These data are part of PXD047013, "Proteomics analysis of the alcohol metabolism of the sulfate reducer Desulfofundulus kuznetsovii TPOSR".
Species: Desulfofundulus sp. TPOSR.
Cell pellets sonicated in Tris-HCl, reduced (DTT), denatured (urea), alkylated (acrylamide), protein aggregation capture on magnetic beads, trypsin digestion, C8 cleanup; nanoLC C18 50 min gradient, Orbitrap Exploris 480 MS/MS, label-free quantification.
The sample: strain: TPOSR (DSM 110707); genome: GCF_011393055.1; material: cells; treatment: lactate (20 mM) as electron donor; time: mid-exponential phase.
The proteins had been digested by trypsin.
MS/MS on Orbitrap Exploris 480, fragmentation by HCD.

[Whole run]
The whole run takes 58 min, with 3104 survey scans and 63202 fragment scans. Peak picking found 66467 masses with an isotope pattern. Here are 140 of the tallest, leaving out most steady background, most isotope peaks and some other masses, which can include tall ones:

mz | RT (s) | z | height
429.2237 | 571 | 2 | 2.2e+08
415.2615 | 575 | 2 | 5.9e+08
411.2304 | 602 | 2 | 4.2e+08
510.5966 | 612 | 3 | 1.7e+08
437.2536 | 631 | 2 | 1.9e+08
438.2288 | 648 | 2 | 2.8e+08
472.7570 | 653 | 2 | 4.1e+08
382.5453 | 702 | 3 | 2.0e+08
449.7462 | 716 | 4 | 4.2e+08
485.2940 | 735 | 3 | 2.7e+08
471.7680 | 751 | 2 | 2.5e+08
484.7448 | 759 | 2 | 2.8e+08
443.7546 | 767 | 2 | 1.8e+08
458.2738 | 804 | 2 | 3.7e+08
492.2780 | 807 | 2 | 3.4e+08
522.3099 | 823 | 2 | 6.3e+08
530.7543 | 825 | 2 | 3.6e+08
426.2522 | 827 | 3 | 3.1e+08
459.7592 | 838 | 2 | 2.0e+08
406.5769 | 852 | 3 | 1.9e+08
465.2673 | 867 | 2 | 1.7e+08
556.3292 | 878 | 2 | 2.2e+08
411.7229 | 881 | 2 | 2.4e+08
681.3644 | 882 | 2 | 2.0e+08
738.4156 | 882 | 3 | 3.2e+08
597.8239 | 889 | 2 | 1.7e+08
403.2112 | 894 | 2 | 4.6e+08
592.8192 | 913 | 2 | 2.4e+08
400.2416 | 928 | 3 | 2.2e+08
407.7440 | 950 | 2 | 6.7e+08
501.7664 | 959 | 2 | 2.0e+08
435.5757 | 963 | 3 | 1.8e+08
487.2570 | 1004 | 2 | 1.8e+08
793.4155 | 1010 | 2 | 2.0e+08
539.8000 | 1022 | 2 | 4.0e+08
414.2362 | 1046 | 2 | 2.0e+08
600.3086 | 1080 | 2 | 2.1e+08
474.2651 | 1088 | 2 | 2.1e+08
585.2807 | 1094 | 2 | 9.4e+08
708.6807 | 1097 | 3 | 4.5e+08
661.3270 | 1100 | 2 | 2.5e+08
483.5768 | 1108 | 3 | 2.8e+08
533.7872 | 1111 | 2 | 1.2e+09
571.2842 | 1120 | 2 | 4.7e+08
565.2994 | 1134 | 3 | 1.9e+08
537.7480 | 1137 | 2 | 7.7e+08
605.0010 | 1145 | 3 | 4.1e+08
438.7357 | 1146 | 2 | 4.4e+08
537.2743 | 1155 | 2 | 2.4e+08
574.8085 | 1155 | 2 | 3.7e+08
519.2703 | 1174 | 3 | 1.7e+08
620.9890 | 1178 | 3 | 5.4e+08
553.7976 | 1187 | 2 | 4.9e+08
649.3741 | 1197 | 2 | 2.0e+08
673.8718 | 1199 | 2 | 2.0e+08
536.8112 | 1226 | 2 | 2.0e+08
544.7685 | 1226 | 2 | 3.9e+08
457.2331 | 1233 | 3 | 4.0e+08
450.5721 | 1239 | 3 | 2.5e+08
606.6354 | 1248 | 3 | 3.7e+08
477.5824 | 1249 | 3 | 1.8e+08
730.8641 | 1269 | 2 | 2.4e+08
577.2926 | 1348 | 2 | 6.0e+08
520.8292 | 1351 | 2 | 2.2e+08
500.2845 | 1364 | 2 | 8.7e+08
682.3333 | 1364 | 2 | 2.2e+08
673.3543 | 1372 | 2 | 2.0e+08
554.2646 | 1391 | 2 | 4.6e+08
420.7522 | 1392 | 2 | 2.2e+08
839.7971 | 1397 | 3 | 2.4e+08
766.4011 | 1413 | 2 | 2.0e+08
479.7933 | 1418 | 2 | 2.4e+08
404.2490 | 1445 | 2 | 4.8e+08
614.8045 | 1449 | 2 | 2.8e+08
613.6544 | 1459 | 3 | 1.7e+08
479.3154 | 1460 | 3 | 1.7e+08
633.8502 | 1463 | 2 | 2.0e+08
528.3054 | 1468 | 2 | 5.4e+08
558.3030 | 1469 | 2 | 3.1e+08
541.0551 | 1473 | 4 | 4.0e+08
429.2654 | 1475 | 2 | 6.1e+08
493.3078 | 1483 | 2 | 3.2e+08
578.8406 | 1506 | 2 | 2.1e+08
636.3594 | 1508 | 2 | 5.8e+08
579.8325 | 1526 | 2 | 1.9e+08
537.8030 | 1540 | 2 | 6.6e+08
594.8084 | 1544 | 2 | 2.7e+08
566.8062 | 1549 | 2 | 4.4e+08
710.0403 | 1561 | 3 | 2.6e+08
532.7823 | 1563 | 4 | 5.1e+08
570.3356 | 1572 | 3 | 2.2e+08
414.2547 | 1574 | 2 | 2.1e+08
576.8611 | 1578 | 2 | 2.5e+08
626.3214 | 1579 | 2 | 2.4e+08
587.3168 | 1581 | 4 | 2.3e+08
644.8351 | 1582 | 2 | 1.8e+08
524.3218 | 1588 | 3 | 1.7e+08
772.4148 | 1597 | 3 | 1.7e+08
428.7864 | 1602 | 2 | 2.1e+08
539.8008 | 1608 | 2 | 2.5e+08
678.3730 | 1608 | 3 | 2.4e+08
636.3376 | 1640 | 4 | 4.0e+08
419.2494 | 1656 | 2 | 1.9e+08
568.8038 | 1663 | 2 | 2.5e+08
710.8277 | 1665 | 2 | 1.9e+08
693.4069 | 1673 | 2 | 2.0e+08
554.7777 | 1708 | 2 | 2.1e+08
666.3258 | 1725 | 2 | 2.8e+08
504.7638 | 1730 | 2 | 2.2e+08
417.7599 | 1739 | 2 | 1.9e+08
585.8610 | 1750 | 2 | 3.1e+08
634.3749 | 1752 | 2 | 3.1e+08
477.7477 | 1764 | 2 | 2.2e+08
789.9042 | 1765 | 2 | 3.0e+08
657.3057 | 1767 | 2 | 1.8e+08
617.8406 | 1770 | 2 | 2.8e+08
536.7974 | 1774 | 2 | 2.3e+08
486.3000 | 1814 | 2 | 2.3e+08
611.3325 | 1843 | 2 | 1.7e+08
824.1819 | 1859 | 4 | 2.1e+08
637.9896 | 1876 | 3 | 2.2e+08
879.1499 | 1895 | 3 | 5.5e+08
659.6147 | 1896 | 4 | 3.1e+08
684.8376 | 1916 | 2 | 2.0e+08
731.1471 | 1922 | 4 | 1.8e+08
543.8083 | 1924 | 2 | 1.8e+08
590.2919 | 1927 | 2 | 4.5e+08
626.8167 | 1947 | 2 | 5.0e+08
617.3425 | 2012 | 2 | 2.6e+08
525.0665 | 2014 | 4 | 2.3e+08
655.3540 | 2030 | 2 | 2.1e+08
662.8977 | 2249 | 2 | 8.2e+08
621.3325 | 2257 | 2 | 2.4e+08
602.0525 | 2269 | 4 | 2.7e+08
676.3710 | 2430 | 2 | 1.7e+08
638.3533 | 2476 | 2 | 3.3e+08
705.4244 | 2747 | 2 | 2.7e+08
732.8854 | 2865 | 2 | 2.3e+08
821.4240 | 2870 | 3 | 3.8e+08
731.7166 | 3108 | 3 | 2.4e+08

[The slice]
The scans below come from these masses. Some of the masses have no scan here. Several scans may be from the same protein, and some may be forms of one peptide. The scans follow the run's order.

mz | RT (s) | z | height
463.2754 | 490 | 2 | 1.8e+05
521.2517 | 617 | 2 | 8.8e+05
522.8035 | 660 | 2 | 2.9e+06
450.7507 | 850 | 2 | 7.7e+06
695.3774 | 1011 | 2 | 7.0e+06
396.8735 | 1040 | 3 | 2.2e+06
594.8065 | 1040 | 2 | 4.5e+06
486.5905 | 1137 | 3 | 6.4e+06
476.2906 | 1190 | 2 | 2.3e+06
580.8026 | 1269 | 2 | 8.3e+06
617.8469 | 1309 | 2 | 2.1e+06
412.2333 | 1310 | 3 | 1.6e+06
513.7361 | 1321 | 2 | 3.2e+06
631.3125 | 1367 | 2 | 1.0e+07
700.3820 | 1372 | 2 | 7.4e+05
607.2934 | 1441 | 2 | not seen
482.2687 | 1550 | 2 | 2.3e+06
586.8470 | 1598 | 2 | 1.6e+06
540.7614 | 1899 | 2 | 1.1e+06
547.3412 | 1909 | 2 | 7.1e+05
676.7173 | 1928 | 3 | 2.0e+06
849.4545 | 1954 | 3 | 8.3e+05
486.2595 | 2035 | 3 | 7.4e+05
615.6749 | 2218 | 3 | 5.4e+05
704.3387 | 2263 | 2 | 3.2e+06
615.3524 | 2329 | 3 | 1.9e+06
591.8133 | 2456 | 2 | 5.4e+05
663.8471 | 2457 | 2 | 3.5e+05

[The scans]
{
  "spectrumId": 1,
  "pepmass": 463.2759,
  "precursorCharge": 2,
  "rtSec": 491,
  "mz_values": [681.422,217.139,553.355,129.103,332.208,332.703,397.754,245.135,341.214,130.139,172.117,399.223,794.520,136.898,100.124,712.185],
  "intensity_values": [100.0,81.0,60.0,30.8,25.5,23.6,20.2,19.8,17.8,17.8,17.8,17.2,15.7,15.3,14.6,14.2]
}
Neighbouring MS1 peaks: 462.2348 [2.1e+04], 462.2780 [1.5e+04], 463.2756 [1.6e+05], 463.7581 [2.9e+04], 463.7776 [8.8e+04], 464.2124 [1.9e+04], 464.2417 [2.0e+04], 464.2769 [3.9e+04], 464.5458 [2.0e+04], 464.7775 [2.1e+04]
Assigned peaks:
  553.36 y4
  681.42 y5 +Q
  341.21 y5++
  794.52 y6 +I
  397.75 y6++
  245.14 b2 +MI
  129.10 y1-H2O
  332.70 y5-NH3++
  217.14 a2
Proposed sequence: MIQHIRK
Est. probability: 0.70
Could also be: none
From: succinate dehydrogenase (SAMN02745219_01469, A0A1M6FHB4, Desulfofundulus thermosubterraneus), if the peptide is right

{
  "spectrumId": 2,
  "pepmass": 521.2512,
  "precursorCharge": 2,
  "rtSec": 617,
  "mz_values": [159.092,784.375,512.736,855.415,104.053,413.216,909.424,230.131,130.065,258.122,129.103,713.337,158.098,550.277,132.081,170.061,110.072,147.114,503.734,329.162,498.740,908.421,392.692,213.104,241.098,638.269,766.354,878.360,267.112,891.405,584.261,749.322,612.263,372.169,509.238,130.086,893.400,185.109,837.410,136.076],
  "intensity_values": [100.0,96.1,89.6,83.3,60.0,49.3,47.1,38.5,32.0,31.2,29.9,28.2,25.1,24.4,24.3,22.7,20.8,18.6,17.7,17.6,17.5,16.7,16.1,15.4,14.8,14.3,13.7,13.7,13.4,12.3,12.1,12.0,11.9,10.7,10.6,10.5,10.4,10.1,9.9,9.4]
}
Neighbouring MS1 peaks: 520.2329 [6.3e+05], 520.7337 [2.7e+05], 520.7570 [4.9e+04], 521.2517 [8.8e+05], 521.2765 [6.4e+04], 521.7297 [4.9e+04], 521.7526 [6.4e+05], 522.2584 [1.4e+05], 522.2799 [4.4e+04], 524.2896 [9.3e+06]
Assigned peaks:
  147.11 y1 +K
  413.22 y3 +HE
  550.28 y4 +H
  713.34 y5 +Y
  784.38 y6 +A
  392.69 y6++
  855.42 y7 +A
  258.12 b2 +WA
  329.16 b3 +A
  766.35 b6 +YHH
  129.10 y1-H2O
  130.09 y1-NH3
  837.41 y7-H2O
  230.13 a2
  512.74 p-NH3++
  267.11 HE internal
  372.17 AYH internal
  110.07 immonium H
  136.08 immonium Y
  159.09 immonium W
Proposed sequence: WAAYHHEK
Est. probability: 0.99
Could also be: none
From: HD domain-containing protein (SAMN02745219_00186, A0A1M6ALR8, Desulfofundulus thermosubterraneus)

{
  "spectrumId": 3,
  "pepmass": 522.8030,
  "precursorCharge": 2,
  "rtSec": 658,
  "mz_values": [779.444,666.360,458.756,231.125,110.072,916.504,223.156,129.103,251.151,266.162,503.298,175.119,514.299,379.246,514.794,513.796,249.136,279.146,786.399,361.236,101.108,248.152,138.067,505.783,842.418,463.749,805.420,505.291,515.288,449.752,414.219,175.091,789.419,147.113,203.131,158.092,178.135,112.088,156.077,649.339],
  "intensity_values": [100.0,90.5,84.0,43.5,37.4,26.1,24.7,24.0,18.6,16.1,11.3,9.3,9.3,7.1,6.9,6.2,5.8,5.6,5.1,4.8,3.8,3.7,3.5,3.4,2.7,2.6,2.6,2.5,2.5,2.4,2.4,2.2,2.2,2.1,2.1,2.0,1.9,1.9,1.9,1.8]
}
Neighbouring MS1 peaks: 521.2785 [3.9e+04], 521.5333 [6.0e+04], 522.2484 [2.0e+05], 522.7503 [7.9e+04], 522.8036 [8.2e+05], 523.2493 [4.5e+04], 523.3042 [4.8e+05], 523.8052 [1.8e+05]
Assigned peaks:
  175.12 y1 +R
  503.30 y4 +TNL
  666.36 y5 +Y
  779.44 y6 +I
  916.50 y7 +H
  458.76 y7++
  266.16 b2 +KH
  379.25 b3 +I
  158.09 y1-NH3
  649.34 y5-NH3
  449.75 y7-H2O++
  248.15 b2-H2O
  249.14 b2-NH3
  361.24 b3-H2O
  101.11 a1
  513.80 p-H2O++
  223.16 HI-CO internal
  251.15 HI internal
  414.22 HIY internal
  110.07 immonium H
  112.09 immonium R-NH3
Proposed sequence: KHIYTNLR
Est. probability: 0.99
Could also be: none
From: succinate dehydrogenase (SAMN02745219_01469, A0A1M6FHB4, Desulfofundulus thermosubterraneus)

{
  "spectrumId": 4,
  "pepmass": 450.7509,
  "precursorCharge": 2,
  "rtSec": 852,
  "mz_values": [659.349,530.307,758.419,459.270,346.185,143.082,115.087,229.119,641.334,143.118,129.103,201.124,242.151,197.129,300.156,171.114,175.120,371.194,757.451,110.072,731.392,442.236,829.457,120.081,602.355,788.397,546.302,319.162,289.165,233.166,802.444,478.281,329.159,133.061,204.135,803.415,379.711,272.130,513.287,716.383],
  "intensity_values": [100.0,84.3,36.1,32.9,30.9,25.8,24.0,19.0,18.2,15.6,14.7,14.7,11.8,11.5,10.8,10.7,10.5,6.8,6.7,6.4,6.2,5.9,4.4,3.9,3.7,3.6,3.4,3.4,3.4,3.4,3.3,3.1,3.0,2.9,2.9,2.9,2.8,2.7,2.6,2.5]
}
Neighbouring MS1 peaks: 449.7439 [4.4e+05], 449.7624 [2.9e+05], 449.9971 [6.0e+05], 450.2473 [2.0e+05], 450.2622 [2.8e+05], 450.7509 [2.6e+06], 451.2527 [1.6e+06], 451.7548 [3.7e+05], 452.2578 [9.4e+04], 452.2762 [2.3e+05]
Assigned peaks:
  175.12 y1 +R
  289.17 y2 +N
  459.27 y4 +GL
  530.31 y5 +A
  171.11 b2 +IG
  300.16 b3 +E
  371.19 b4 +A
  442.24 b5 +A
  143.12 a2
  242.15 AGL internal
Proposed sequence: IGEAAGLNR
Est. probability: 0.90
Could also be: IGEAALGNR, probability 0.05
These differ by one swap of neighbours.
From: a variant or close relative of HD domain-containing protein (SAMN02745219_00186, A0A1M6ALR8, Desulfofundulus thermosubterraneus)

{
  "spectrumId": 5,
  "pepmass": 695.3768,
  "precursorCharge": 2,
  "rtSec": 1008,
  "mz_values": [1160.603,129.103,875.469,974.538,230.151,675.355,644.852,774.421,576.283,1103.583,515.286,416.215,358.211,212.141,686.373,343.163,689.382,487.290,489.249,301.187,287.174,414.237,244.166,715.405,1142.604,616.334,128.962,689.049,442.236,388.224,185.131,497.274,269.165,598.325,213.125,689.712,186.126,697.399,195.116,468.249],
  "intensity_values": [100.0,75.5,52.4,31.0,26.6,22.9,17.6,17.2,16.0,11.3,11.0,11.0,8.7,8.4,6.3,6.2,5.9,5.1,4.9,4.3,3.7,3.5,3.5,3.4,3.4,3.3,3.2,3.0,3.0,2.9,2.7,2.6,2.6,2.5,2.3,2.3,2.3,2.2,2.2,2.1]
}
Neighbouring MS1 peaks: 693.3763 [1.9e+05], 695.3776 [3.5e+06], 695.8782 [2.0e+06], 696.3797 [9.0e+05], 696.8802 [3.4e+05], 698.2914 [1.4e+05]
Assigned peaks:
  244.17 y2 +PK
  301.19 y3 +G
  358.21 y4 +G
  489.25 y5 +M
  576.28 y6 +S
  675.36 y7 +V
  774.42 y8 +V
  875.47 y9 +T
  974.54 y10 +V
  1103.58 y11 +E
  1160.60 y12 +G
  644.85 y13++ +K
  230.15 b2 +TK
  287.17 b3 +G
  416.22 b4 +E
  515.29 b5 +V
  616.33 b6 +T
  715.41 b7 +V
  129.10 y1-H2O
  1142.60 y12-H2O
  212.14 b2-H2O
  213.13 b2-NH3
  269.17 b3-H2O
  497.27 b5-H2O
  598.33 b6-H2O
  697.40 b7-H2O
  388.22 a4
  487.29 a5
  686.37 p-H2O++
  186.13 KG internal
  414.24 KGEV internal
Proposed sequence: TKGEVTVVSMGGPK
Est. probability: 0.99
Could also be: none
From: Electron transfer flavoprotein domain-containing protein (SAMN02745219_00001, A0A1M6A4J1, Desulfofundulus thermosubterraneus)

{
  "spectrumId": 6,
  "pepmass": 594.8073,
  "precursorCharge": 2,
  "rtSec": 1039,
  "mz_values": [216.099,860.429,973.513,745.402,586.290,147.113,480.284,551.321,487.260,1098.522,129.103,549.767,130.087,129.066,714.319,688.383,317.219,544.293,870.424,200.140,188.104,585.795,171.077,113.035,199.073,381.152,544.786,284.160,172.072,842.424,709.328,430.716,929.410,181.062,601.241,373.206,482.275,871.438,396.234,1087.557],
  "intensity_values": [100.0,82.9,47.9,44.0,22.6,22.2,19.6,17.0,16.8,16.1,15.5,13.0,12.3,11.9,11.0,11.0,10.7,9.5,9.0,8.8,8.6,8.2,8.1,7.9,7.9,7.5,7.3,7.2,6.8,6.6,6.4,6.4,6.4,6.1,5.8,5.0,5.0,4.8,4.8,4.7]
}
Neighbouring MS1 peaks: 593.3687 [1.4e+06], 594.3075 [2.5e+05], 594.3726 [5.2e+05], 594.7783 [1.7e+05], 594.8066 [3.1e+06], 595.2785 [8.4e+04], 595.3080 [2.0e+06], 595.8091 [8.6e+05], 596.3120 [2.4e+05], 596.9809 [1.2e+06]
Assigned peaks:
  147.11 y1 +K
  317.22 y3 +GL
  480.28 y4 +Y
  551.32 y5 +A
  688.38 y6 +H
  745.40 y7 +G
  373.21 y7++
  860.43 y8 +D
  430.72 y8++
  973.51 y9 +I
  487.26 y9++
  1087.56 y10 +N
  216.10 b2 +TN
  709.33 b7
  929.41 b9 +YG
  129.10 y1-H2O
  130.09 y1-NH3
  842.42 y8-H2O
  199.07 b2-NH3
  188.10 a2
  585.80 p-H2O++
  586.29 p-NH3++
  381.15 DGHA internal
Proposed sequence: TNIDGHAYGLK
Est. probability: 0.99
Could also be: none
From: succinate dehydrogenase (SAMN02745219_01469, A0A1M6FHB4, Desulfofundulus thermosubterraneus)

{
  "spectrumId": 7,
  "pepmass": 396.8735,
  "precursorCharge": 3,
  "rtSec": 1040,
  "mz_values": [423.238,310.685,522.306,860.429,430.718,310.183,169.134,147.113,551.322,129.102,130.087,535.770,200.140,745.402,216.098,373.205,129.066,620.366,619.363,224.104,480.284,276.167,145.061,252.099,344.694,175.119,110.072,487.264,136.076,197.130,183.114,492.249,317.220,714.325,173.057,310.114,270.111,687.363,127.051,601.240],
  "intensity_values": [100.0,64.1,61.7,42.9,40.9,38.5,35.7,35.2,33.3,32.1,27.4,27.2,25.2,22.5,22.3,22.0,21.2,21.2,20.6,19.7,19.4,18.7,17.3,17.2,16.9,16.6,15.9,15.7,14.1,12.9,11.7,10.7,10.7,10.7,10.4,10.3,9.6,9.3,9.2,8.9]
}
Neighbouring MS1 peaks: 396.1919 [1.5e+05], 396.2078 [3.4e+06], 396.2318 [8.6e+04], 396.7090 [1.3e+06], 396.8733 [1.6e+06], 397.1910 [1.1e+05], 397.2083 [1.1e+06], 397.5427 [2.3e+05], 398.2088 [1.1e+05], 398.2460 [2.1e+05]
The same neutral mass as scan 6, at another charge and at about the same time. Recurring here: scan 6's y3, y4, y5, y7, y7++, y8, y8++ and y9++.
Assigned peaks:
  147.11 y1 +K
  317.22 y3 +GL
  480.28 y4 +Y
  551.32 y5 +A
  276.17 y5++
  344.69 y6++ +H
  745.40 y7 +G
  373.21 y7++
  860.43 y8 +D
  430.72 y8++
  487.26 y9++ +I
  216.10 b2 +TN
  129.10 y1-H2O
  130.09 y1-NH3
  535.77 y10-NH3++
  310.11 DGH internal
  110.07 immonium H
  136.08 immonium Y
Proposed sequence: TNIDGHAYGLK
Est. probability: 0.99
Could also be: none
From: succinate dehydrogenase (SAMN02745219_01469, A0A1M6FHB4, Desulfofundulus thermosubterraneus)
Probable co-eluting peptide: DGPVFTR/2 at m/z 396.21, with b2 173.06, y1 175.12, b3 270.11, y3 423.24, y4 522.31, y5 619.36

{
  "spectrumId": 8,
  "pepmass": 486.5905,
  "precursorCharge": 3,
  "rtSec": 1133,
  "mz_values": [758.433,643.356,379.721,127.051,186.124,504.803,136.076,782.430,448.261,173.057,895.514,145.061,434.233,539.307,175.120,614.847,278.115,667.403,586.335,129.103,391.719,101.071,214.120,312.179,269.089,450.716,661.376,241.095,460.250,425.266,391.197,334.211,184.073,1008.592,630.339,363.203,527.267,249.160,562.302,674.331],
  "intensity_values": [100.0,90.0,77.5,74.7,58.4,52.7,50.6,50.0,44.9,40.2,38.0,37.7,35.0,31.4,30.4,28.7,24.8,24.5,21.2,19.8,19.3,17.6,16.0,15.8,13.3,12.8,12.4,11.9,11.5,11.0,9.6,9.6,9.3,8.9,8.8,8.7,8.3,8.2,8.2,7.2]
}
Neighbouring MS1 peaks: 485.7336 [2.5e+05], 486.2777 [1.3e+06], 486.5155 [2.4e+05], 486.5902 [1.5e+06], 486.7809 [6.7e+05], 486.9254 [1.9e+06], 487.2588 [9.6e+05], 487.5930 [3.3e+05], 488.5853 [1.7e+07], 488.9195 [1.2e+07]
Assigned peaks:
  175.12 y1 +R
  312.18 y2 +H
  425.27 y3 +L
  539.31 y4 +N
  667.40 y5 +K
  782.43 y6 +D
  391.72 y6++
  895.51 y7 +L
  448.26 y7++
  1008.59 y8 +L
  504.80 y8++
  586.34 y9++ +Y
  614.85 y10++ +G
  643.36 y11++ +G
  173.06 b2 +GD
  269.09 b4-H2O
  145.06 a2
  278.12 GGY internal
  391.20 GGYL internal
  136.08 immonium Y
Proposed sequence: GDGGYLLDKNLHR
Est. probability: 0.99
Could also be: none
From: succinate dehydrogenase (SAMN02745219_01469, A0A1M6FHB4, Desulfofundulus thermosubterraneus)

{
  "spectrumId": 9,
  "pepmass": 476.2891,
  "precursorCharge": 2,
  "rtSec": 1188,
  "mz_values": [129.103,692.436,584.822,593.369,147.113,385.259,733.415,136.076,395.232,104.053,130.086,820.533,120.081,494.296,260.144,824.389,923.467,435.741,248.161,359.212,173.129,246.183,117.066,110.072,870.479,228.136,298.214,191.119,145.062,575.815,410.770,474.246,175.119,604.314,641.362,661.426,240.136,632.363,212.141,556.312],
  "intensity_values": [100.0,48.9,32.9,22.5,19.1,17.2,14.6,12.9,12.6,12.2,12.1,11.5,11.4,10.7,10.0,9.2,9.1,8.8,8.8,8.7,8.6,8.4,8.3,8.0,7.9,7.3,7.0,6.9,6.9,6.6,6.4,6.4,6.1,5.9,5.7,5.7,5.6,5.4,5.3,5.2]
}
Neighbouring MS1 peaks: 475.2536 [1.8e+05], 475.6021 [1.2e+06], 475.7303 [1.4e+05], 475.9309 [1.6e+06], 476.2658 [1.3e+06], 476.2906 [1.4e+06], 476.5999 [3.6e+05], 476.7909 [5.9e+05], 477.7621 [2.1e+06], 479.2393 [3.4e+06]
Assigned peaks:
  147.11 y1 +K
  248.16 y2 +T
  395.23 y3 +F
  494.30 y4 +V
  593.37 y5 +V
  692.44 y6 +V
  820.53 y7 +K
  410.77 y7++
  260.14 b2 +MK
  359.21 b3 +V
  129.10 y1-H2O
  130.09 y1-NH3
  298.21 VVV internal
  104.05 immonium M
  120.08 immonium F
Proposed sequence: MKVVVFTK
Est. probability: 0.99
Could also be: none
From: Electron transfer flavoprotein domain-containing protein (SAMN02745219_00001, A0A1M6A4J1, Desulfofundulus thermosubterraneus)

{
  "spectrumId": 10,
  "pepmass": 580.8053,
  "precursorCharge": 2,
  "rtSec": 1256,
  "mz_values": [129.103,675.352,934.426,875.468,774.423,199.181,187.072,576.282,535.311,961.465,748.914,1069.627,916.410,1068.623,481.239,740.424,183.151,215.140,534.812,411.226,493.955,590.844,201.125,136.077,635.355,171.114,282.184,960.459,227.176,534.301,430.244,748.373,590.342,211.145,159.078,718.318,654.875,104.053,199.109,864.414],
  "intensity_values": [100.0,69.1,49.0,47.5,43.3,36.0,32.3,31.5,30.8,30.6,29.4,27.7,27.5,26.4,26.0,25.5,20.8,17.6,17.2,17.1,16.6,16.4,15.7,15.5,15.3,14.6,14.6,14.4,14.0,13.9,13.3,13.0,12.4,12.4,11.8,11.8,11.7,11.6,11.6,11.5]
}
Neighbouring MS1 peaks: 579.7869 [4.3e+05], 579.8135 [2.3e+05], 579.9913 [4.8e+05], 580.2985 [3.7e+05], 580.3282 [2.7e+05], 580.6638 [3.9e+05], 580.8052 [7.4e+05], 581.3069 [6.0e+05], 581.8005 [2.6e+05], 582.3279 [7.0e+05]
Compared with scan 5, this peptide measures about 229.14 Da lighter. Recurring here: scan 5's y6, y7, y8 and y9. Shifted by that mass: that scan's b4 to 187.07 (b2 here).
Assigned peaks:
  576.28 y6
  675.35 y7 +V
  774.42 y8 +V
  875.47 y9 +T
  187.07 b2 +GE
  129.10 y1-H2O
  159.08 a2
  104.05 immonium M
Proposed sequence: GEVTVVSMGGPK
Est. probability: 0.90
Could also be: none
From: Electron transfer flavoprotein domain-containing protein (SAMN02745219_00001, A0A1M6A4J1, Desulfofundulus thermosubterraneus)

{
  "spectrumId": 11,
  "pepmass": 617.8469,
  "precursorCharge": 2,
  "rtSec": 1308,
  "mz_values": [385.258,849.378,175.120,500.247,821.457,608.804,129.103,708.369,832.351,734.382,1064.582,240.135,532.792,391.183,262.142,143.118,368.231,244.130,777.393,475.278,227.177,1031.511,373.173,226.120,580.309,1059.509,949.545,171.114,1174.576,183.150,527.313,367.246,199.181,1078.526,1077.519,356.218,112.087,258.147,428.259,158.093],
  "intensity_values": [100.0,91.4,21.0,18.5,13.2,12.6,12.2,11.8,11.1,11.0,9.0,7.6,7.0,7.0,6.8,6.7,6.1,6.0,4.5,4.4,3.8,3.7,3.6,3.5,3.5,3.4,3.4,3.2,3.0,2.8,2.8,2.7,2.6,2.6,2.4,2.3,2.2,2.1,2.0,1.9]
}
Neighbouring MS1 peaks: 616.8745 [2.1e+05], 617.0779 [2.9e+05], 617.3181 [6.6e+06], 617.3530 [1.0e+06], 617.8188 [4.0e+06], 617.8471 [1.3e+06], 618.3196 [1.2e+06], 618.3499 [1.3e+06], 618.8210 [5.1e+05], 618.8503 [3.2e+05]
Assigned peaks:
  175.12 y1 +R
  580.31 y4 +ELY
  708.37 y5 +Q
  821.46 y6 +L
  949.55 y7 +K
  475.28 y7++
  1064.58 y8 +D
  532.79 y8++
  171.11 b2 +AV
  527.31 b5 +DKL
  158.09 y1-NH3
  143.12 a2
  258.15 a3
  112.09 immonium R-NH3
Proposed sequence: AVDKLQELYR
Est. probability: 0.99
Could also be: none
From: succinate dehydrogenase (SAMN02745219_01469, A0A1M6FHB4, Desulfofundulus thermosubterraneus)
Probable co-eluting peptide: RVEDSFDPIR/2 at m/z 617.32, with y3 385.26, b4 500.25, y6 734.38, b7 849.38, b9 1059.51, y9 1077.52

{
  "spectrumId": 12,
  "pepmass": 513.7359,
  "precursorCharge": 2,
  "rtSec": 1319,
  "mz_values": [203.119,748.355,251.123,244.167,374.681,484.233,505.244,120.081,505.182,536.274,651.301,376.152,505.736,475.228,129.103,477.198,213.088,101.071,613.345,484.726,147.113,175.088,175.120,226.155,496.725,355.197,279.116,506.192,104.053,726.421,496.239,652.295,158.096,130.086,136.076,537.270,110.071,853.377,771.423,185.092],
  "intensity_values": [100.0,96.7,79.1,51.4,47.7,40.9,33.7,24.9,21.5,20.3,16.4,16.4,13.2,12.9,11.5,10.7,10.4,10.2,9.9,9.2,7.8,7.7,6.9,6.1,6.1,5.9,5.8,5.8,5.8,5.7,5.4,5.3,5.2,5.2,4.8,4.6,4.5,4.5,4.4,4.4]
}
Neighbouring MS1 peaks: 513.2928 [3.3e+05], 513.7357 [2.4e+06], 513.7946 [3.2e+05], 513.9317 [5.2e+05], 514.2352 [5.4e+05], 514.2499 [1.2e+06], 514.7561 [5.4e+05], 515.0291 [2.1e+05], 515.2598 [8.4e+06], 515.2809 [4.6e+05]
Assigned peaks:
  147.11 y1 +K
  244.17 y2 +P
  536.27 y4 +YE
  651.30 y5 +D
  748.36 y6 +P
  374.68 y6++
  279.12 b2 +FM
  129.10 y1-H2O
  130.09 y1-NH3
  226.16 y2-H2O
  355.20 y3-H2O
  251.12 a2
  185.09 PD-CO internal
  213.09 PD internal
  376.15 PDY internal
  104.05 immonium M
  120.08 immonium F
  136.08 immonium Y
Proposed sequence: FMPDYEPK
Est. probability: 0.99
Could also be: none
From: succinate dehydrogenase (SAMN02745219_01469, A0A1M6FHB4, Desulfofundulus thermosubterraneus)

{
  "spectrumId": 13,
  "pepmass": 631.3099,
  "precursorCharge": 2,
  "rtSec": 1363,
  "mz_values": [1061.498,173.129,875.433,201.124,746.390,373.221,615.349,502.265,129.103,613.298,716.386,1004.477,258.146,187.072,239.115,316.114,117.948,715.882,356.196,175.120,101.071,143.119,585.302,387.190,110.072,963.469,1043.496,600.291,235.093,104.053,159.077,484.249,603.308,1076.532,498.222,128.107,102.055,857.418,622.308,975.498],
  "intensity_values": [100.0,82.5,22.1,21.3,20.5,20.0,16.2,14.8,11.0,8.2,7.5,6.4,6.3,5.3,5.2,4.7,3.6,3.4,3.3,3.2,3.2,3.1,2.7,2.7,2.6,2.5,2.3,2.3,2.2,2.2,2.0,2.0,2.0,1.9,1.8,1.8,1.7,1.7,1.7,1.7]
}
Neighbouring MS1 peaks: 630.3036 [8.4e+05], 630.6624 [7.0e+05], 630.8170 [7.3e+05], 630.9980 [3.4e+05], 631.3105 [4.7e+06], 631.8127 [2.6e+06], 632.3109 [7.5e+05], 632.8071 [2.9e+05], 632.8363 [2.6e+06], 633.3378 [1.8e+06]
Assigned peaks:
  175.12 y1 +R
  373.22 y3 +PT
  502.27 y4 +E
  615.35 y5 +L
  746.39 y6 +M
  875.43 y7 +E
  1004.48 y8 +E
  1061.50 y9 +G
  201.12 b2 +TV
  258.15 b3 +G
  387.19 b4 +E
  356.20 y3-NH3
  484.25 y4-H2O
  857.42 y7-H2O
  1043.50 y9-H2O
  498.22 b5-H2O
  173.13 a2
  622.31 p-H2O++
  159.08 GE-CO internal
  187.07 GE internal
  316.11 GEE internal
  102.06 immonium E
  104.05 immonium M
Proposed sequence: TVGEEMLEPTR
Est. probability: 0.99
Could also be: none
From: Phosphoribosylformylglycinamidine cyclo-ligase (purM, A0A1M6IVA6, Desulfofundulus thermosubterraneus)

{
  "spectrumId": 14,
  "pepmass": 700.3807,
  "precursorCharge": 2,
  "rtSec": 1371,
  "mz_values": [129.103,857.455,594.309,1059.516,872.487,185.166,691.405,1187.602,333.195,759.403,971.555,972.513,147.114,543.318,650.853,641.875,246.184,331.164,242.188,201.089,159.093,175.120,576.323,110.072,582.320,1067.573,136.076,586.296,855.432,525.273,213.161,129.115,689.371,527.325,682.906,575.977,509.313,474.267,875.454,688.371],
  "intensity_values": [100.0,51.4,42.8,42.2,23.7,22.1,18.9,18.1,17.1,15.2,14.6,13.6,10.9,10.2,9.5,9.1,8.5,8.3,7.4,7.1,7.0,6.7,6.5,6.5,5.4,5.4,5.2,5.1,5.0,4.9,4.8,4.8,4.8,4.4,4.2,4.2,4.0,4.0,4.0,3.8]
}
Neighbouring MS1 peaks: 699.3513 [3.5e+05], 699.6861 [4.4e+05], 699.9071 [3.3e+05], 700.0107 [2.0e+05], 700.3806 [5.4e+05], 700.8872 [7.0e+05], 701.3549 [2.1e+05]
Assigned peaks:
  147.11 y1 +K
  333.20 y2 +W
  689.37 y5 +NLE
  857.46 y7 +PA
  1059.52 y9 +SD
  1187.60 y10 +K
  594.31 y10++
  650.85 y11++ +I
  213.16 b2 +VI
  543.32 b5 +KSD
  1067.57 b10
  129.10 y1-H2O
  185.17 a2
  242.19 IK internal
  331.16 KSD internal
  525.27 PANLE internal
  159.09 immonium W
Proposed sequence: VIKSDPANLEWK
Est. probability: 0.90
Could also be: none
From: nitrite reductase (cytochrome; ammonia-forming) (GFC01_16690, A0A6N7IW88, Desulfofundulus thermobenzoicus)

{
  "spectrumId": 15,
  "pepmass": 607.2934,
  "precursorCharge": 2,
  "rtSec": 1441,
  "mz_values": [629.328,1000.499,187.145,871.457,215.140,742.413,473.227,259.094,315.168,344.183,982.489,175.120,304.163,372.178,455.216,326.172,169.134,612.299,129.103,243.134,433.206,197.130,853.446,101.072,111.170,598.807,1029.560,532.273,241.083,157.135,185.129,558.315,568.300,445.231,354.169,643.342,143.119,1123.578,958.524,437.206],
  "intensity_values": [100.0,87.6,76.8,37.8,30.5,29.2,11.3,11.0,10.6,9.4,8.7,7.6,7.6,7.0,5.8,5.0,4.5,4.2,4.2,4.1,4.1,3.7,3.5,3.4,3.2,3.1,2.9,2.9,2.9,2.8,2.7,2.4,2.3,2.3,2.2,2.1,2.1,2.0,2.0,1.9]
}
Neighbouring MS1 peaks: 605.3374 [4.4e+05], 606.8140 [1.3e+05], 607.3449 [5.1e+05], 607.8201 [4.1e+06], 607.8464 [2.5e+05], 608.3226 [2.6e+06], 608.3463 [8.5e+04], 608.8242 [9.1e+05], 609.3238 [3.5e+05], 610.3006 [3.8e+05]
Assigned peaks: none made
Proposed sequence: unassigned
Part of the spectrum fits: TLEELPVEER/2 at m/z 607.82, with y1 175.12, b2 215.14, y2 304.16, b3 344.18, y3 433.21, b4 473.23, y4 532.27, y5 629.33, y6 742.41, y7 871.46, y8 1000.50

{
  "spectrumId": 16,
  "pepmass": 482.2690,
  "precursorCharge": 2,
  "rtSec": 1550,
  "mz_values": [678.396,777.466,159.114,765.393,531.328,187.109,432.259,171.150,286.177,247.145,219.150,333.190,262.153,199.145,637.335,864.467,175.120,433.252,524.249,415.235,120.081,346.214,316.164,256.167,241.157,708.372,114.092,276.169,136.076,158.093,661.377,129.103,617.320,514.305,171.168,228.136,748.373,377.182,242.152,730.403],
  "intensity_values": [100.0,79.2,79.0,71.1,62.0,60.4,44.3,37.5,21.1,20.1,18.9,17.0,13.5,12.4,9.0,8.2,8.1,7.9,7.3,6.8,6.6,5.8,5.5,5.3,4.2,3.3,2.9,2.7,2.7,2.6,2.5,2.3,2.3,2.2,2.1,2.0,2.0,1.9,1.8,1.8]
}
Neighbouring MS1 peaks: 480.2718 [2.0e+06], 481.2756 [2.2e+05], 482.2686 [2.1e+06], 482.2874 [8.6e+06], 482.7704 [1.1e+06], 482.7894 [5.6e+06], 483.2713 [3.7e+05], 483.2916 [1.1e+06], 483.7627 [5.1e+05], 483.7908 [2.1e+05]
Assigned peaks:
  175.12 y1 +R
  262.15 y2 +S
  377.18 y3 +D
  524.25 y4 +F
  637.34 y5 +L
  708.37 y6 +A
  765.39 y7 +G
  864.47 y8 +V
  199.15 b2 +VV
  256.17 b3 +G
  158.09 y1-NH3
  748.37 y7-NH3
  171.15 a2
  228.14 VGA internal
  242.15 GAL internal
  120.08 immonium F
Proposed sequence: VVGALFDSR
Est. probability: 0.99
Could also be: none
From: HD domain-containing protein (SAMN02745219_00186, A0A1M6ALR8, Desulfofundulus thermosubterraneus)

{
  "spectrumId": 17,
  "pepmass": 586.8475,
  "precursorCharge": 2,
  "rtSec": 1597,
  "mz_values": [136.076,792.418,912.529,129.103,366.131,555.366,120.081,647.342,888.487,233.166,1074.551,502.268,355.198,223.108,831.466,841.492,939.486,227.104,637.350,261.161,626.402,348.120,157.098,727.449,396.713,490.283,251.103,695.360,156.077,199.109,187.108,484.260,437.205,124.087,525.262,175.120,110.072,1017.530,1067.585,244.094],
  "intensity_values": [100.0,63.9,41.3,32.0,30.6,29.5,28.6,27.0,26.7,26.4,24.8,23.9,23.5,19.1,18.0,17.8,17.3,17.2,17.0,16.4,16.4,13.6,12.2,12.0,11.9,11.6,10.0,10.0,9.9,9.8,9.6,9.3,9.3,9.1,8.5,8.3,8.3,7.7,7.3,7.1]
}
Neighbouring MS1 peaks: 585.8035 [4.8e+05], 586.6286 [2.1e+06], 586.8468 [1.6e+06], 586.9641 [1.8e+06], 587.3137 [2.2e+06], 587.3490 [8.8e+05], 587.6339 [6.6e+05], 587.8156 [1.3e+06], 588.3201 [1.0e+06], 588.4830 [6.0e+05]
Assigned peaks:
  175.12 y1 +R
  555.37 y5
  626.40 y6 +A
  727.45 y7 +T
  841.49 y8 +N
  912.53 y9 +A
  261.16 b2 +LF
  233.17 a2
  120.08 immonium F
Proposed sequence: LFANTAPIAVR
Est. probability: 0.99
Could also be: none
From: succinate dehydrogenase (SAMN02745219_01469, A0A1M6FHB4, Desulfofundulus thermosubterraneus)
Probable co-eluting peptide: VGEGPFPTELK/2 at m/z 587.32, with b2 157.10, y7 831.47, y8 888.49, y9 1017.53, y10 1074.55

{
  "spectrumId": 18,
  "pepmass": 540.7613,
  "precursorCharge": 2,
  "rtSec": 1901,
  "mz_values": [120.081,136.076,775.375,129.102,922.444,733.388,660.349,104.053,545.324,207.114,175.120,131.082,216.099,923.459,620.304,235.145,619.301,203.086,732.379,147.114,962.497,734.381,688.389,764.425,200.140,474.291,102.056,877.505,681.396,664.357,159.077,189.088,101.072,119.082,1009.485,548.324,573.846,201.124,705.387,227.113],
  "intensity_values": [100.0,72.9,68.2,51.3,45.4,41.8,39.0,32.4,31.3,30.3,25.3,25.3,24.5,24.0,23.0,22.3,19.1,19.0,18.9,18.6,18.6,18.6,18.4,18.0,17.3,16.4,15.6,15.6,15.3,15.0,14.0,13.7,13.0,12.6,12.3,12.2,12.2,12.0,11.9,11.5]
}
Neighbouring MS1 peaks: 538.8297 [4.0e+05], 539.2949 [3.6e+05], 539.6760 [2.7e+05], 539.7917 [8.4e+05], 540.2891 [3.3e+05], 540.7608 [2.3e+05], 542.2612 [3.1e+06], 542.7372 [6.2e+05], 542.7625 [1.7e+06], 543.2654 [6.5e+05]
Assigned peaks: none made
Proposed sequence: no reliable match

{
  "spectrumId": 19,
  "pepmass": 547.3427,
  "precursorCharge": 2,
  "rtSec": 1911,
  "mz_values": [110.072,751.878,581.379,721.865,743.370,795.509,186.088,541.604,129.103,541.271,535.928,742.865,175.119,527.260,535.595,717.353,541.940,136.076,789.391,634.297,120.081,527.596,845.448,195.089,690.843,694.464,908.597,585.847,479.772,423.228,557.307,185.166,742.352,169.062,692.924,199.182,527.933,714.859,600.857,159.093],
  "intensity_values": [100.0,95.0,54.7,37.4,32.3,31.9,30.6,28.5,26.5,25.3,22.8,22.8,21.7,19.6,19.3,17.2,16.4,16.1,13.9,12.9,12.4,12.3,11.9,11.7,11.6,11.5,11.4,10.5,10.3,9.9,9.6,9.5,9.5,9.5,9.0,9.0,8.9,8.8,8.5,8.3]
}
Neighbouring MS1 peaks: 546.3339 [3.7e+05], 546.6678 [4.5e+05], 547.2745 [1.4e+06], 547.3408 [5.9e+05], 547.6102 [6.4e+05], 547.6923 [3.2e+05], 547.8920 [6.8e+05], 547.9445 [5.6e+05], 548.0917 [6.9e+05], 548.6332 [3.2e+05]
Assigned peaks:
  175.12 y1 +R
  581.38 y5
  694.46 y6 +L
  795.51 y7 +T
  908.60 y8 +I
  186.09 b2 +GQ
  169.06 b2-NH3
Proposed sequence: GQITLPLPVR
Est. probability: 0.99
Could also be: none
From: SpoVT-AbrB domain-containing protein (SAMN02745219_00128, A0A1M6AG85, Desulfofundulus thermosubterraneus)

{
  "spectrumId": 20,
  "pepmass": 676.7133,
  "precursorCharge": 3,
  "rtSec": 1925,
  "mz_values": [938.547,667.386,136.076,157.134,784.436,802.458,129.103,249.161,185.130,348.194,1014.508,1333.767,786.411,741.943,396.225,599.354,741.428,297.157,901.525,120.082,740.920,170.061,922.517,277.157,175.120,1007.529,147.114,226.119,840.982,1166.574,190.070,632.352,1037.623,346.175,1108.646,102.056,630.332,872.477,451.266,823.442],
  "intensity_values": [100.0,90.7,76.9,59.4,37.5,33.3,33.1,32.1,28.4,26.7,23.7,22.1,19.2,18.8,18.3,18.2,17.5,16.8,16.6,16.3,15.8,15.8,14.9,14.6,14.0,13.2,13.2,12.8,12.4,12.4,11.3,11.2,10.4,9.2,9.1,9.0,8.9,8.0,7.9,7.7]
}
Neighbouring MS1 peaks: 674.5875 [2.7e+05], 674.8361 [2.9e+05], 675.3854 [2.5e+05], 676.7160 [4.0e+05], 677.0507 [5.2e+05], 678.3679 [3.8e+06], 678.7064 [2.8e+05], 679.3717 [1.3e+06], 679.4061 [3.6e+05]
Assigned peaks:
  175.12 y1 +R
  599.35 y5
  938.55 y8 +PNK
  1037.62 y9 +V
  1108.65 y10 +A
  1333.77 y12 +PQ
  667.39 y12++
  740.92 y13++ +F
  784.44 y14++ +S
  840.98 y15++ +I
  922.52 y16++ +Y
  185.13 b2 +AI
  348.19 b3 +Y
  157.13 a2
  226.12 PQ internal
  249.16 IY-CO internal
  277.16 IY internal
  297.16 PQA internal
  396.23 PQAV internal
  120.08 immonium F
  136.08 immonium Y
  741.43 y13++ 13C
Proposed sequence: AIYISFPQAVPNKPVIDR
Est. probability: 0.90
Could also be: none
From: Heterodisulfide reductase subunit A (SAMN02745219_00919, A0A1M6DHM5, Desulfofundulus thermosubterraneus)

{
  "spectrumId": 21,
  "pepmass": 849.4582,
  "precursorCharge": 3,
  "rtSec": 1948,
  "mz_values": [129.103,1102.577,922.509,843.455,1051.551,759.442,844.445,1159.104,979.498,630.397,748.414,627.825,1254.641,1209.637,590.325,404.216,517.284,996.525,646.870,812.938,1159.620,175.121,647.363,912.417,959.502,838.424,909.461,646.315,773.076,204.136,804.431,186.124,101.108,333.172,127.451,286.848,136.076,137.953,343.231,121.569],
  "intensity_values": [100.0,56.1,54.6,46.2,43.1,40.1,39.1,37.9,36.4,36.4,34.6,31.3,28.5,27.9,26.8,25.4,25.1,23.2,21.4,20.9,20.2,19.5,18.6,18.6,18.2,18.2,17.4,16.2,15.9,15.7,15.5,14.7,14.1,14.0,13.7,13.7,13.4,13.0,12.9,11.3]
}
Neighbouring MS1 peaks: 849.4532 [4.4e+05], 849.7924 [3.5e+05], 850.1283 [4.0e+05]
Assigned peaks:
  175.12 y1 +R
  630.40 y6
  759.44 y7 +E
  922.51 y8 +Y
  1051.55 y9 +E
  590.33 y10++ +K
  646.87 y11++ +L
  996.53 y17++
  1102.58 y19++ +PD
  1159.10 y20++ +L
  773.08 y20+++
  1209.64 y21++ +T
  343.23 b3 +KTL
  1254.64 b11
  627.83 b11++
  748.41 b13++ +LK
  812.94 b14++ +E
  959.50 y16-NH3++
  804.43 b14-NH3++
  101.11 a1
  843.46 p-H2O+++
  136.08 immonium Y
Proposed sequence: KTLPDGREIEDLKEYEGLITAR
Est. probability: 0.99
Could also be: none
From: succinate dehydrogenase (SAMN02745219_01469, A0A1M6FHB4, Desulfofundulus thermosubterraneus)

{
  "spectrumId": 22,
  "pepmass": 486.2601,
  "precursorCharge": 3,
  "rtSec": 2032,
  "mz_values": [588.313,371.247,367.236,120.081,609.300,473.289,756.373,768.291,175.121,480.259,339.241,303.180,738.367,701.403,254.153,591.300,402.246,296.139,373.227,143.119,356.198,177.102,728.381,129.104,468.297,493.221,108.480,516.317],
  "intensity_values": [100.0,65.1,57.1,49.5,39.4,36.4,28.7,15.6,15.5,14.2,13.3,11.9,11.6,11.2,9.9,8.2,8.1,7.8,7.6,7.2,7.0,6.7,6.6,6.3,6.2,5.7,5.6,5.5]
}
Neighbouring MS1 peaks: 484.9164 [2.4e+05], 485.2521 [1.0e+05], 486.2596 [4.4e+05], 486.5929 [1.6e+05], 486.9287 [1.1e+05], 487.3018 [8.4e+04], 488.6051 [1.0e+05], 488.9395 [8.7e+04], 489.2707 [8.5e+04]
Assigned peaks:
  175.12 y1 +R
  303.18 y2 +Q
  402.25 y3 +V
  473.29 y4 +A
  588.31 y5 +D
  701.40 y6 +I
  296.14 b3 +GHT
  480.26 b5 +LA
  609.30 b6 +E
  756.37 b7 +F
  591.30 b6-H2O
  738.37 b7-H2O
  728.38 a7
  120.08 immonium F
Proposed sequence: GHTLAEFIDAVQR
Est. probability: 0.95
Could also be: none
From: Radical SAM core domain-containing protein (SAMN02745219_02211, A0A1M6I5S7, Desulfofundulus thermosubterraneus)

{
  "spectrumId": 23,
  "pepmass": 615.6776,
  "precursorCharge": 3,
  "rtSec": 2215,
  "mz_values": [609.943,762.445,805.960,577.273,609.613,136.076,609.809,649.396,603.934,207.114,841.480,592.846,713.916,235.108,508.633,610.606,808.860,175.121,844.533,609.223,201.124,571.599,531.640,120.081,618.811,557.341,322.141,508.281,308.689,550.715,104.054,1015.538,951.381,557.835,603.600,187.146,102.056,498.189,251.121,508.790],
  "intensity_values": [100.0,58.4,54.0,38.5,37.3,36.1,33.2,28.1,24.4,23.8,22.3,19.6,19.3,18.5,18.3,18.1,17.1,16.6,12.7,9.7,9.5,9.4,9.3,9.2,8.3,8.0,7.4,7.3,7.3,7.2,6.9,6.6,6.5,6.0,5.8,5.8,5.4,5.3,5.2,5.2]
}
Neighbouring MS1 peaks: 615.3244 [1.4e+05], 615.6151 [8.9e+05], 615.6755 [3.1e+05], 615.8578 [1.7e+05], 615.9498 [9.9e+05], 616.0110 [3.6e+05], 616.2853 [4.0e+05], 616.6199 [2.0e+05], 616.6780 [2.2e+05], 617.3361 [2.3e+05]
Assigned peaks:
  175.12 y1 +R
  557.34 y10++
  592.85 y11++ +A
  649.40 y12++ +L
  713.92 y13++ +E
  762.45 y14++ +P
  508.63 y14+++
  805.96 y15++ +S
  841.48 y16++ +A
  235.11 b2 +YA
  322.14 b3 +S
  207.11 a2
  102.06 immonium E
  104.05 immonium M
  136.08 immonium Y
Proposed sequence: YASPELASALRLPGMIR
Est. probability: 0.99
Could also be: none
From: succinate dehydrogenase (SAMN02745219_01469, A0A1M6FHB4, Desulfofundulus thermosubterraneus)

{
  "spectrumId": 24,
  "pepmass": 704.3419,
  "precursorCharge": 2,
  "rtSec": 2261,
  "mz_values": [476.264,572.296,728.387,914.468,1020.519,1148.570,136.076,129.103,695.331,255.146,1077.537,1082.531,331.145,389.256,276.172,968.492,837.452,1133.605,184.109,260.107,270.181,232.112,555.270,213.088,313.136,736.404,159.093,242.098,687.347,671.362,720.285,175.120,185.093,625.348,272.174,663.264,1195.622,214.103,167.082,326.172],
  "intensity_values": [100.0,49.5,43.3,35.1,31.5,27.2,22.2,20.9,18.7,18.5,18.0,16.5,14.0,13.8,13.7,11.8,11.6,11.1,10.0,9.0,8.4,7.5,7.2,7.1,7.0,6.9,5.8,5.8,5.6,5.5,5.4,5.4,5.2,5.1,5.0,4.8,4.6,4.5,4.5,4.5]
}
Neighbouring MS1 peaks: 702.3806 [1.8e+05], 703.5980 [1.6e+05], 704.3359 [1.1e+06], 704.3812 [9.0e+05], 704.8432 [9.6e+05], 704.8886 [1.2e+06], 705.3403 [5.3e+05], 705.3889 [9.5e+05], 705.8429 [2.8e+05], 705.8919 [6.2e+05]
Assigned peaks:
  175.12 y1 +R
  572.30 y4 +PWN
  671.36 y5 +V
  728.39 y6 +G
  914.47 y7 +W
  1077.54 y8 +Y
  1148.57 y9 +A
  260.11 b2 +QM
  331.15 b3 +A
  555.27 y4-NH3
  242.10 b2-H2O
  313.14 b3-H2O
  663.26 b5-NH3
  720.29 b6-NH3
  232.11 a2
  695.33 p-H2O++
  136.08 immonium Y
  159.09 immonium W
Proposed sequence: QMAYWGVPWNR
Est. probability: 0.99
Could also be: none
From: succinate dehydrogenase (SAMN02745219_01469, A0A1M6FHB4, Desulfofundulus thermosubterraneus)

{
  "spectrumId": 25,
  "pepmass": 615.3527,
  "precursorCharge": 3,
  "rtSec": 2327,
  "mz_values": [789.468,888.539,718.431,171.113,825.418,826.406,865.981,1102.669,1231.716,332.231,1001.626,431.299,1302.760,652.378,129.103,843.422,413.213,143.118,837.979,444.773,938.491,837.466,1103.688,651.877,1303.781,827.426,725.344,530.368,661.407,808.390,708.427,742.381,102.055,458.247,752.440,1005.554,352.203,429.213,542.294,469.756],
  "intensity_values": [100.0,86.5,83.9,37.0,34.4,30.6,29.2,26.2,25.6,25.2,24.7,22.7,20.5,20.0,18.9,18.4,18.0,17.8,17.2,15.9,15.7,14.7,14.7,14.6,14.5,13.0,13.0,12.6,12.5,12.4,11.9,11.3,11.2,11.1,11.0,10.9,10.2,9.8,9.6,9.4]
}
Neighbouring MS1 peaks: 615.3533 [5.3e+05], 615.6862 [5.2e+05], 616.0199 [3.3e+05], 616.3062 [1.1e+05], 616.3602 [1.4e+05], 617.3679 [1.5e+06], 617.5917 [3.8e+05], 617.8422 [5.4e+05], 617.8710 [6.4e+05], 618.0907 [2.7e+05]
Assigned peaks:
  332.23 y3 +GKK
  431.30 y4 +V
  530.37 y5 +V
  661.41 y6 +M
  718.43 y7 +G
  789.47 y8 +A
  888.54 y9 +V
  444.77 y9++
  1001.63 y10 +I
  1102.67 y11 +T
  1231.72 y12 +E
  1302.76 y13 +A
  651.88 y13++
  708.43 y14++ +L
  837.47 y17++ +GNS
  865.98 y18++ +G
  171.11 b2 +LG
  429.21 b5 +GNS
  542.29 b6 +L
  742.38 b8 +AE
  843.42 b9 +T
  129.10 y1-H2O
  725.34 b8-NH3
  825.42 b9-H2O
  826.41 b9-NH3
  938.49 b10-H2O
  143.12 a2
  102.06 immonium E
  652.38 y13++ 13C
Proposed sequence: LGGNSLAETIVAGMVVGKK
Est. probability: 0.99
Could also be: none
From: succinate dehydrogenase (SAMN02745219_01469, A0A1M6FHB4, Desulfofundulus thermosubterraneus)

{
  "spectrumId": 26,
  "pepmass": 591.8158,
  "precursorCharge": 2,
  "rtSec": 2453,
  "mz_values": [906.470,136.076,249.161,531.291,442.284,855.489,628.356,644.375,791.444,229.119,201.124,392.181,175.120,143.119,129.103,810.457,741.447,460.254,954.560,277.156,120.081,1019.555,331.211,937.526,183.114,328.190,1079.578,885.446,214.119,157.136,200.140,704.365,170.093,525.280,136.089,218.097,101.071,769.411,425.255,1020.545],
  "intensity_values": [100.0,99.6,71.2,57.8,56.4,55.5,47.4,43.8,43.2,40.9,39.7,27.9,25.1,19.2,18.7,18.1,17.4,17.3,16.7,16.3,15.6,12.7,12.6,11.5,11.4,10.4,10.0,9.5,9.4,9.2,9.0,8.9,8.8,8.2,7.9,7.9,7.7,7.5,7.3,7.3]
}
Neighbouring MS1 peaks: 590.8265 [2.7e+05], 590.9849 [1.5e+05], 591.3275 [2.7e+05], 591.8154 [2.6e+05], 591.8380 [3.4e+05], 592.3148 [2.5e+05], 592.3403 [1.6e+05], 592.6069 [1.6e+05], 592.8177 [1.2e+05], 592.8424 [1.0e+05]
Assigned peaks:
  175.12 y1 +R
  331.21 y3 +VG
  460.25 y4 +E
  531.29 y5 +A
  644.38 y6 +L
  791.44 y7 +F
  906.47 y8 +D
  1019.56 y9 +L
  277.16 b2 +YL
  392.18 b3 +D
  249.16 a2
  201.12 LD-CO internal
  229.12 LD internal
  120.08 immonium F
  136.08 immonium Y
Proposed sequence: YLDFLAEVGR
Est. probability: 0.99
Could also be: none
From: Radical SAM core domain-containing protein (SAMN02745219_02211, A0A1M6I5S7, Desulfofundulus thermosubterraneus)

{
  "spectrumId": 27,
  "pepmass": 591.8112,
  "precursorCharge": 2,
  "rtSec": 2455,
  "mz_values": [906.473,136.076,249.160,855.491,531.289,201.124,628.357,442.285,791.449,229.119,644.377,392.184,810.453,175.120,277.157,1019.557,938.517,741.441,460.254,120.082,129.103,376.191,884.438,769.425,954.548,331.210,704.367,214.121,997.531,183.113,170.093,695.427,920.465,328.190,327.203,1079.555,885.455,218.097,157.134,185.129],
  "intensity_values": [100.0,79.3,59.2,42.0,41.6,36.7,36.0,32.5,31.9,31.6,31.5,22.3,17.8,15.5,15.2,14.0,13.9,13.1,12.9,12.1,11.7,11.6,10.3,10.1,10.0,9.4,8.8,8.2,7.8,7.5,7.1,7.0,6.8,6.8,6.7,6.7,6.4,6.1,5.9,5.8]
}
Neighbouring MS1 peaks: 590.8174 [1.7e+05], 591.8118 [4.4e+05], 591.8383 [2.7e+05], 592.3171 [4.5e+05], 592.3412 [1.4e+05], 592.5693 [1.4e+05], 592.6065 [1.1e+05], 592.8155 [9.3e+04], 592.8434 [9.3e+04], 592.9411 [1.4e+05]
Same precursor as scan 26 and at about the same time. The peaks in common include that scan's y1, y3, y4, y5, y6, y7, y8 and y9.
Assigned peaks:
  175.12 y1 +R
  331.21 y3 +VG
  460.25 y4 +E
  531.29 y5 +A
  644.38 y6 +L
  791.45 y7 +F
  906.47 y8 +D
  1019.56 y9 +L
  277.16 b2 +YL
  392.18 b3 +D
  249.16 a2
  157.13 LA-CO internal
  185.13 LA internal
  201.12 LD-CO internal
  229.12 LD internal
  376.19 LDF internal
  120.08 immonium F
  136.08 immonium Y
Proposed sequence: YLDFLAEVGR
Est. probability: 0.90
Could also be: none
From: Radical SAM core domain-containing protein (SAMN02745219_02211, A0A1M6I5S7, Desulfofundulus thermosubterraneus)

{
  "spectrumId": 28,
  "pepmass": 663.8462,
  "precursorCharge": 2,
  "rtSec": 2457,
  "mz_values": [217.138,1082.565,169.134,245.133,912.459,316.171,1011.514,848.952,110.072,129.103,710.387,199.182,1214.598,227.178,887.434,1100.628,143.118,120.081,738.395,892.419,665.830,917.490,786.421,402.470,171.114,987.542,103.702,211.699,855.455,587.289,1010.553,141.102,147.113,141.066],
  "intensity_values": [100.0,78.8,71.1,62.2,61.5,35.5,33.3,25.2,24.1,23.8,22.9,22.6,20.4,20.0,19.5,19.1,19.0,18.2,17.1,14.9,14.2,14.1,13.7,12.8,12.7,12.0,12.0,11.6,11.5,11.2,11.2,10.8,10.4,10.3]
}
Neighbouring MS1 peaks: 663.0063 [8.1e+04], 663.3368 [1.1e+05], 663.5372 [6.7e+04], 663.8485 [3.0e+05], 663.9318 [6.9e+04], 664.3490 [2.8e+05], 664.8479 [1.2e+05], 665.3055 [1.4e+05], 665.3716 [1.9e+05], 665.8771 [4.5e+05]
Assigned peaks:
  147.11 y1 +K
  710.39 y6
  912.46 y8 +SD
  1011.51 y9 +V
  1082.57 y10 +A
  245.13 b2 +IM
  316.17 b3 +A
  129.10 y1-H2O
  217.14 a2
  143.12 AV-CO internal
  171.11 AV internal
  120.08 immonium F
Proposed sequence: IMAVSDMFTALK
Est. probability: 0.90
Could also be: none
From: HD domain-containing protein (SAMN02745219_00186, A0A1M6ALR8, Desulfofundulus thermosubterraneus)

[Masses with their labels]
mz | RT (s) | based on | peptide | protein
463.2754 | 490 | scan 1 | MIQHIRK (uncertain) | succinate dehydrogenase (A0A1M6FHB4), if the peptide is right
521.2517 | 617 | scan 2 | WAAYHHEK | HD domain-containing protein (A0A1M6ALR8)
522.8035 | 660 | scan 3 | KHIYTNLR | succinate dehydrogenase (A0A1M6FHB4)
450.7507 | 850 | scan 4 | IGEAAGLNR | a variant or close relative of HD domain-containing protein (A0A1M6ALR8)
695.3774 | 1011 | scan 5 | TKGEVTVVSMGGPK | Electron transfer flavoprotein domain-containing protein (A0A1M6A4J1)
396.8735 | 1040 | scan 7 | TNIDGHAYGLK | succinate dehydrogenase (A0A1M6FHB4)
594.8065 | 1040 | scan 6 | TNIDGHAYGLK | succinate dehydrogenase (A0A1M6FHB4)
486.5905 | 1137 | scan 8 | GDGGYLLDKNLHR | succinate dehydrogenase (A0A1M6FHB4)
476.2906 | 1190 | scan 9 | MKVVVFTK | Electron transfer flavoprotein domain-containing protein (A0A1M6A4J1)
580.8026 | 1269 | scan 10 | GEVTVVSMGGPK | Electron transfer flavoprotein domain-containing protein (A0A1M6A4J1)
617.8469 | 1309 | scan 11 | AVDKLQELYR | succinate dehydrogenase (A0A1M6FHB4)
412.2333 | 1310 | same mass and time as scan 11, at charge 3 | AVDKLQELYR | succinate dehydrogenase (A0A1M6FHB4)
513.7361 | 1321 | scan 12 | FMPDYEPK | succinate dehydrogenase (A0A1M6FHB4)
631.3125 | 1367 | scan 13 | TVGEEMLEPTR | purM
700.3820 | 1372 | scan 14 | VIKSDPANLEWK | nitrite reductase (cytochrome; ammonia-forming) (A0A6N7IW88)
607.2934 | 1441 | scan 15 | unlabelled | -
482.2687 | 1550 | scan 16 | VVGALFDSR | HD domain-containing protein (A0A1M6ALR8)
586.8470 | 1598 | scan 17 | LFANTAPIAVR | succinate dehydrogenase (A0A1M6FHB4)
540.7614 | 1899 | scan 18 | unlabelled | -
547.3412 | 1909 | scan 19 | GQITLPLPVR | SpoVT-AbrB domain-containing protein (A0A1M6AG85)
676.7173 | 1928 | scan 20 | AIYISFPQAVPNKPVIDR | Heterodisulfide reductase subunit A (A0A1M6DHM5)
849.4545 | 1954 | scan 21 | KTLPDGREIEDLKEYEGLITAR | succinate dehydrogenase (A0A1M6FHB4)
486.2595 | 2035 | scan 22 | GHTLAEFIDAVQR | Radical SAM core domain-containing protein (A0A1M6I5S7)
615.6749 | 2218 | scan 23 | YASPELASALRLPGMIR | succinate dehydrogenase (A0A1M6FHB4)
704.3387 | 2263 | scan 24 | QMAYWGVPWNR | succinate dehydrogenase (A0A1M6FHB4)
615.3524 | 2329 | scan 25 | LGGNSLAETIVAGMVVGKK | succinate dehydrogenase (A0A1M6FHB4)
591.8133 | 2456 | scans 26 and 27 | YLDFLAEVGR | Radical SAM core domain-containing protein (A0A1M6I5S7)
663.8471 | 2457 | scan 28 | IMAVSDMFTALK | HD domain-containing protein (A0A1M6ALR8)

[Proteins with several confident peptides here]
- Scans 2, 4, 16 and 28: 4 peptides of HD domain-containing protein (SAMN02745219_00186, A0A1M6ALR8, Desulfofundulus thermosubterraneus) or of its close relatives.
- Scans 3, 6, 7, 8, 11, 12, 17, 21, 23, 24 and 25: 10 peptides of succinate dehydrogenase (SAMN02745219_01469, A0A1M6FHB4, Desulfofundulus thermosubterraneus). These scans cover residues 91-112, 118-139, 274-294, 336-343, 377-387, 406-424, 492-501 and 514-530 of its 611 residues. Scan 1 may belong here too.
- Scans 5, 9 and 10: 3 peptides of Electron transfer flavoprotein domain-containing protein (SAMN02745219_00001, A0A1M6A4J1, Desulfofundulus thermosubterraneus). These scans cover residues 1-8 and 52-65 of its 106 residues.
- Scans 22, 26 and 27: 2 peptides of Radical SAM core domain-containing protein (SAMN02745219_02211, A0A1M6I5S7, Desulfofundulus thermosubterraneus). These scans cover residues 131-140 and 166-178 of its 324 residues.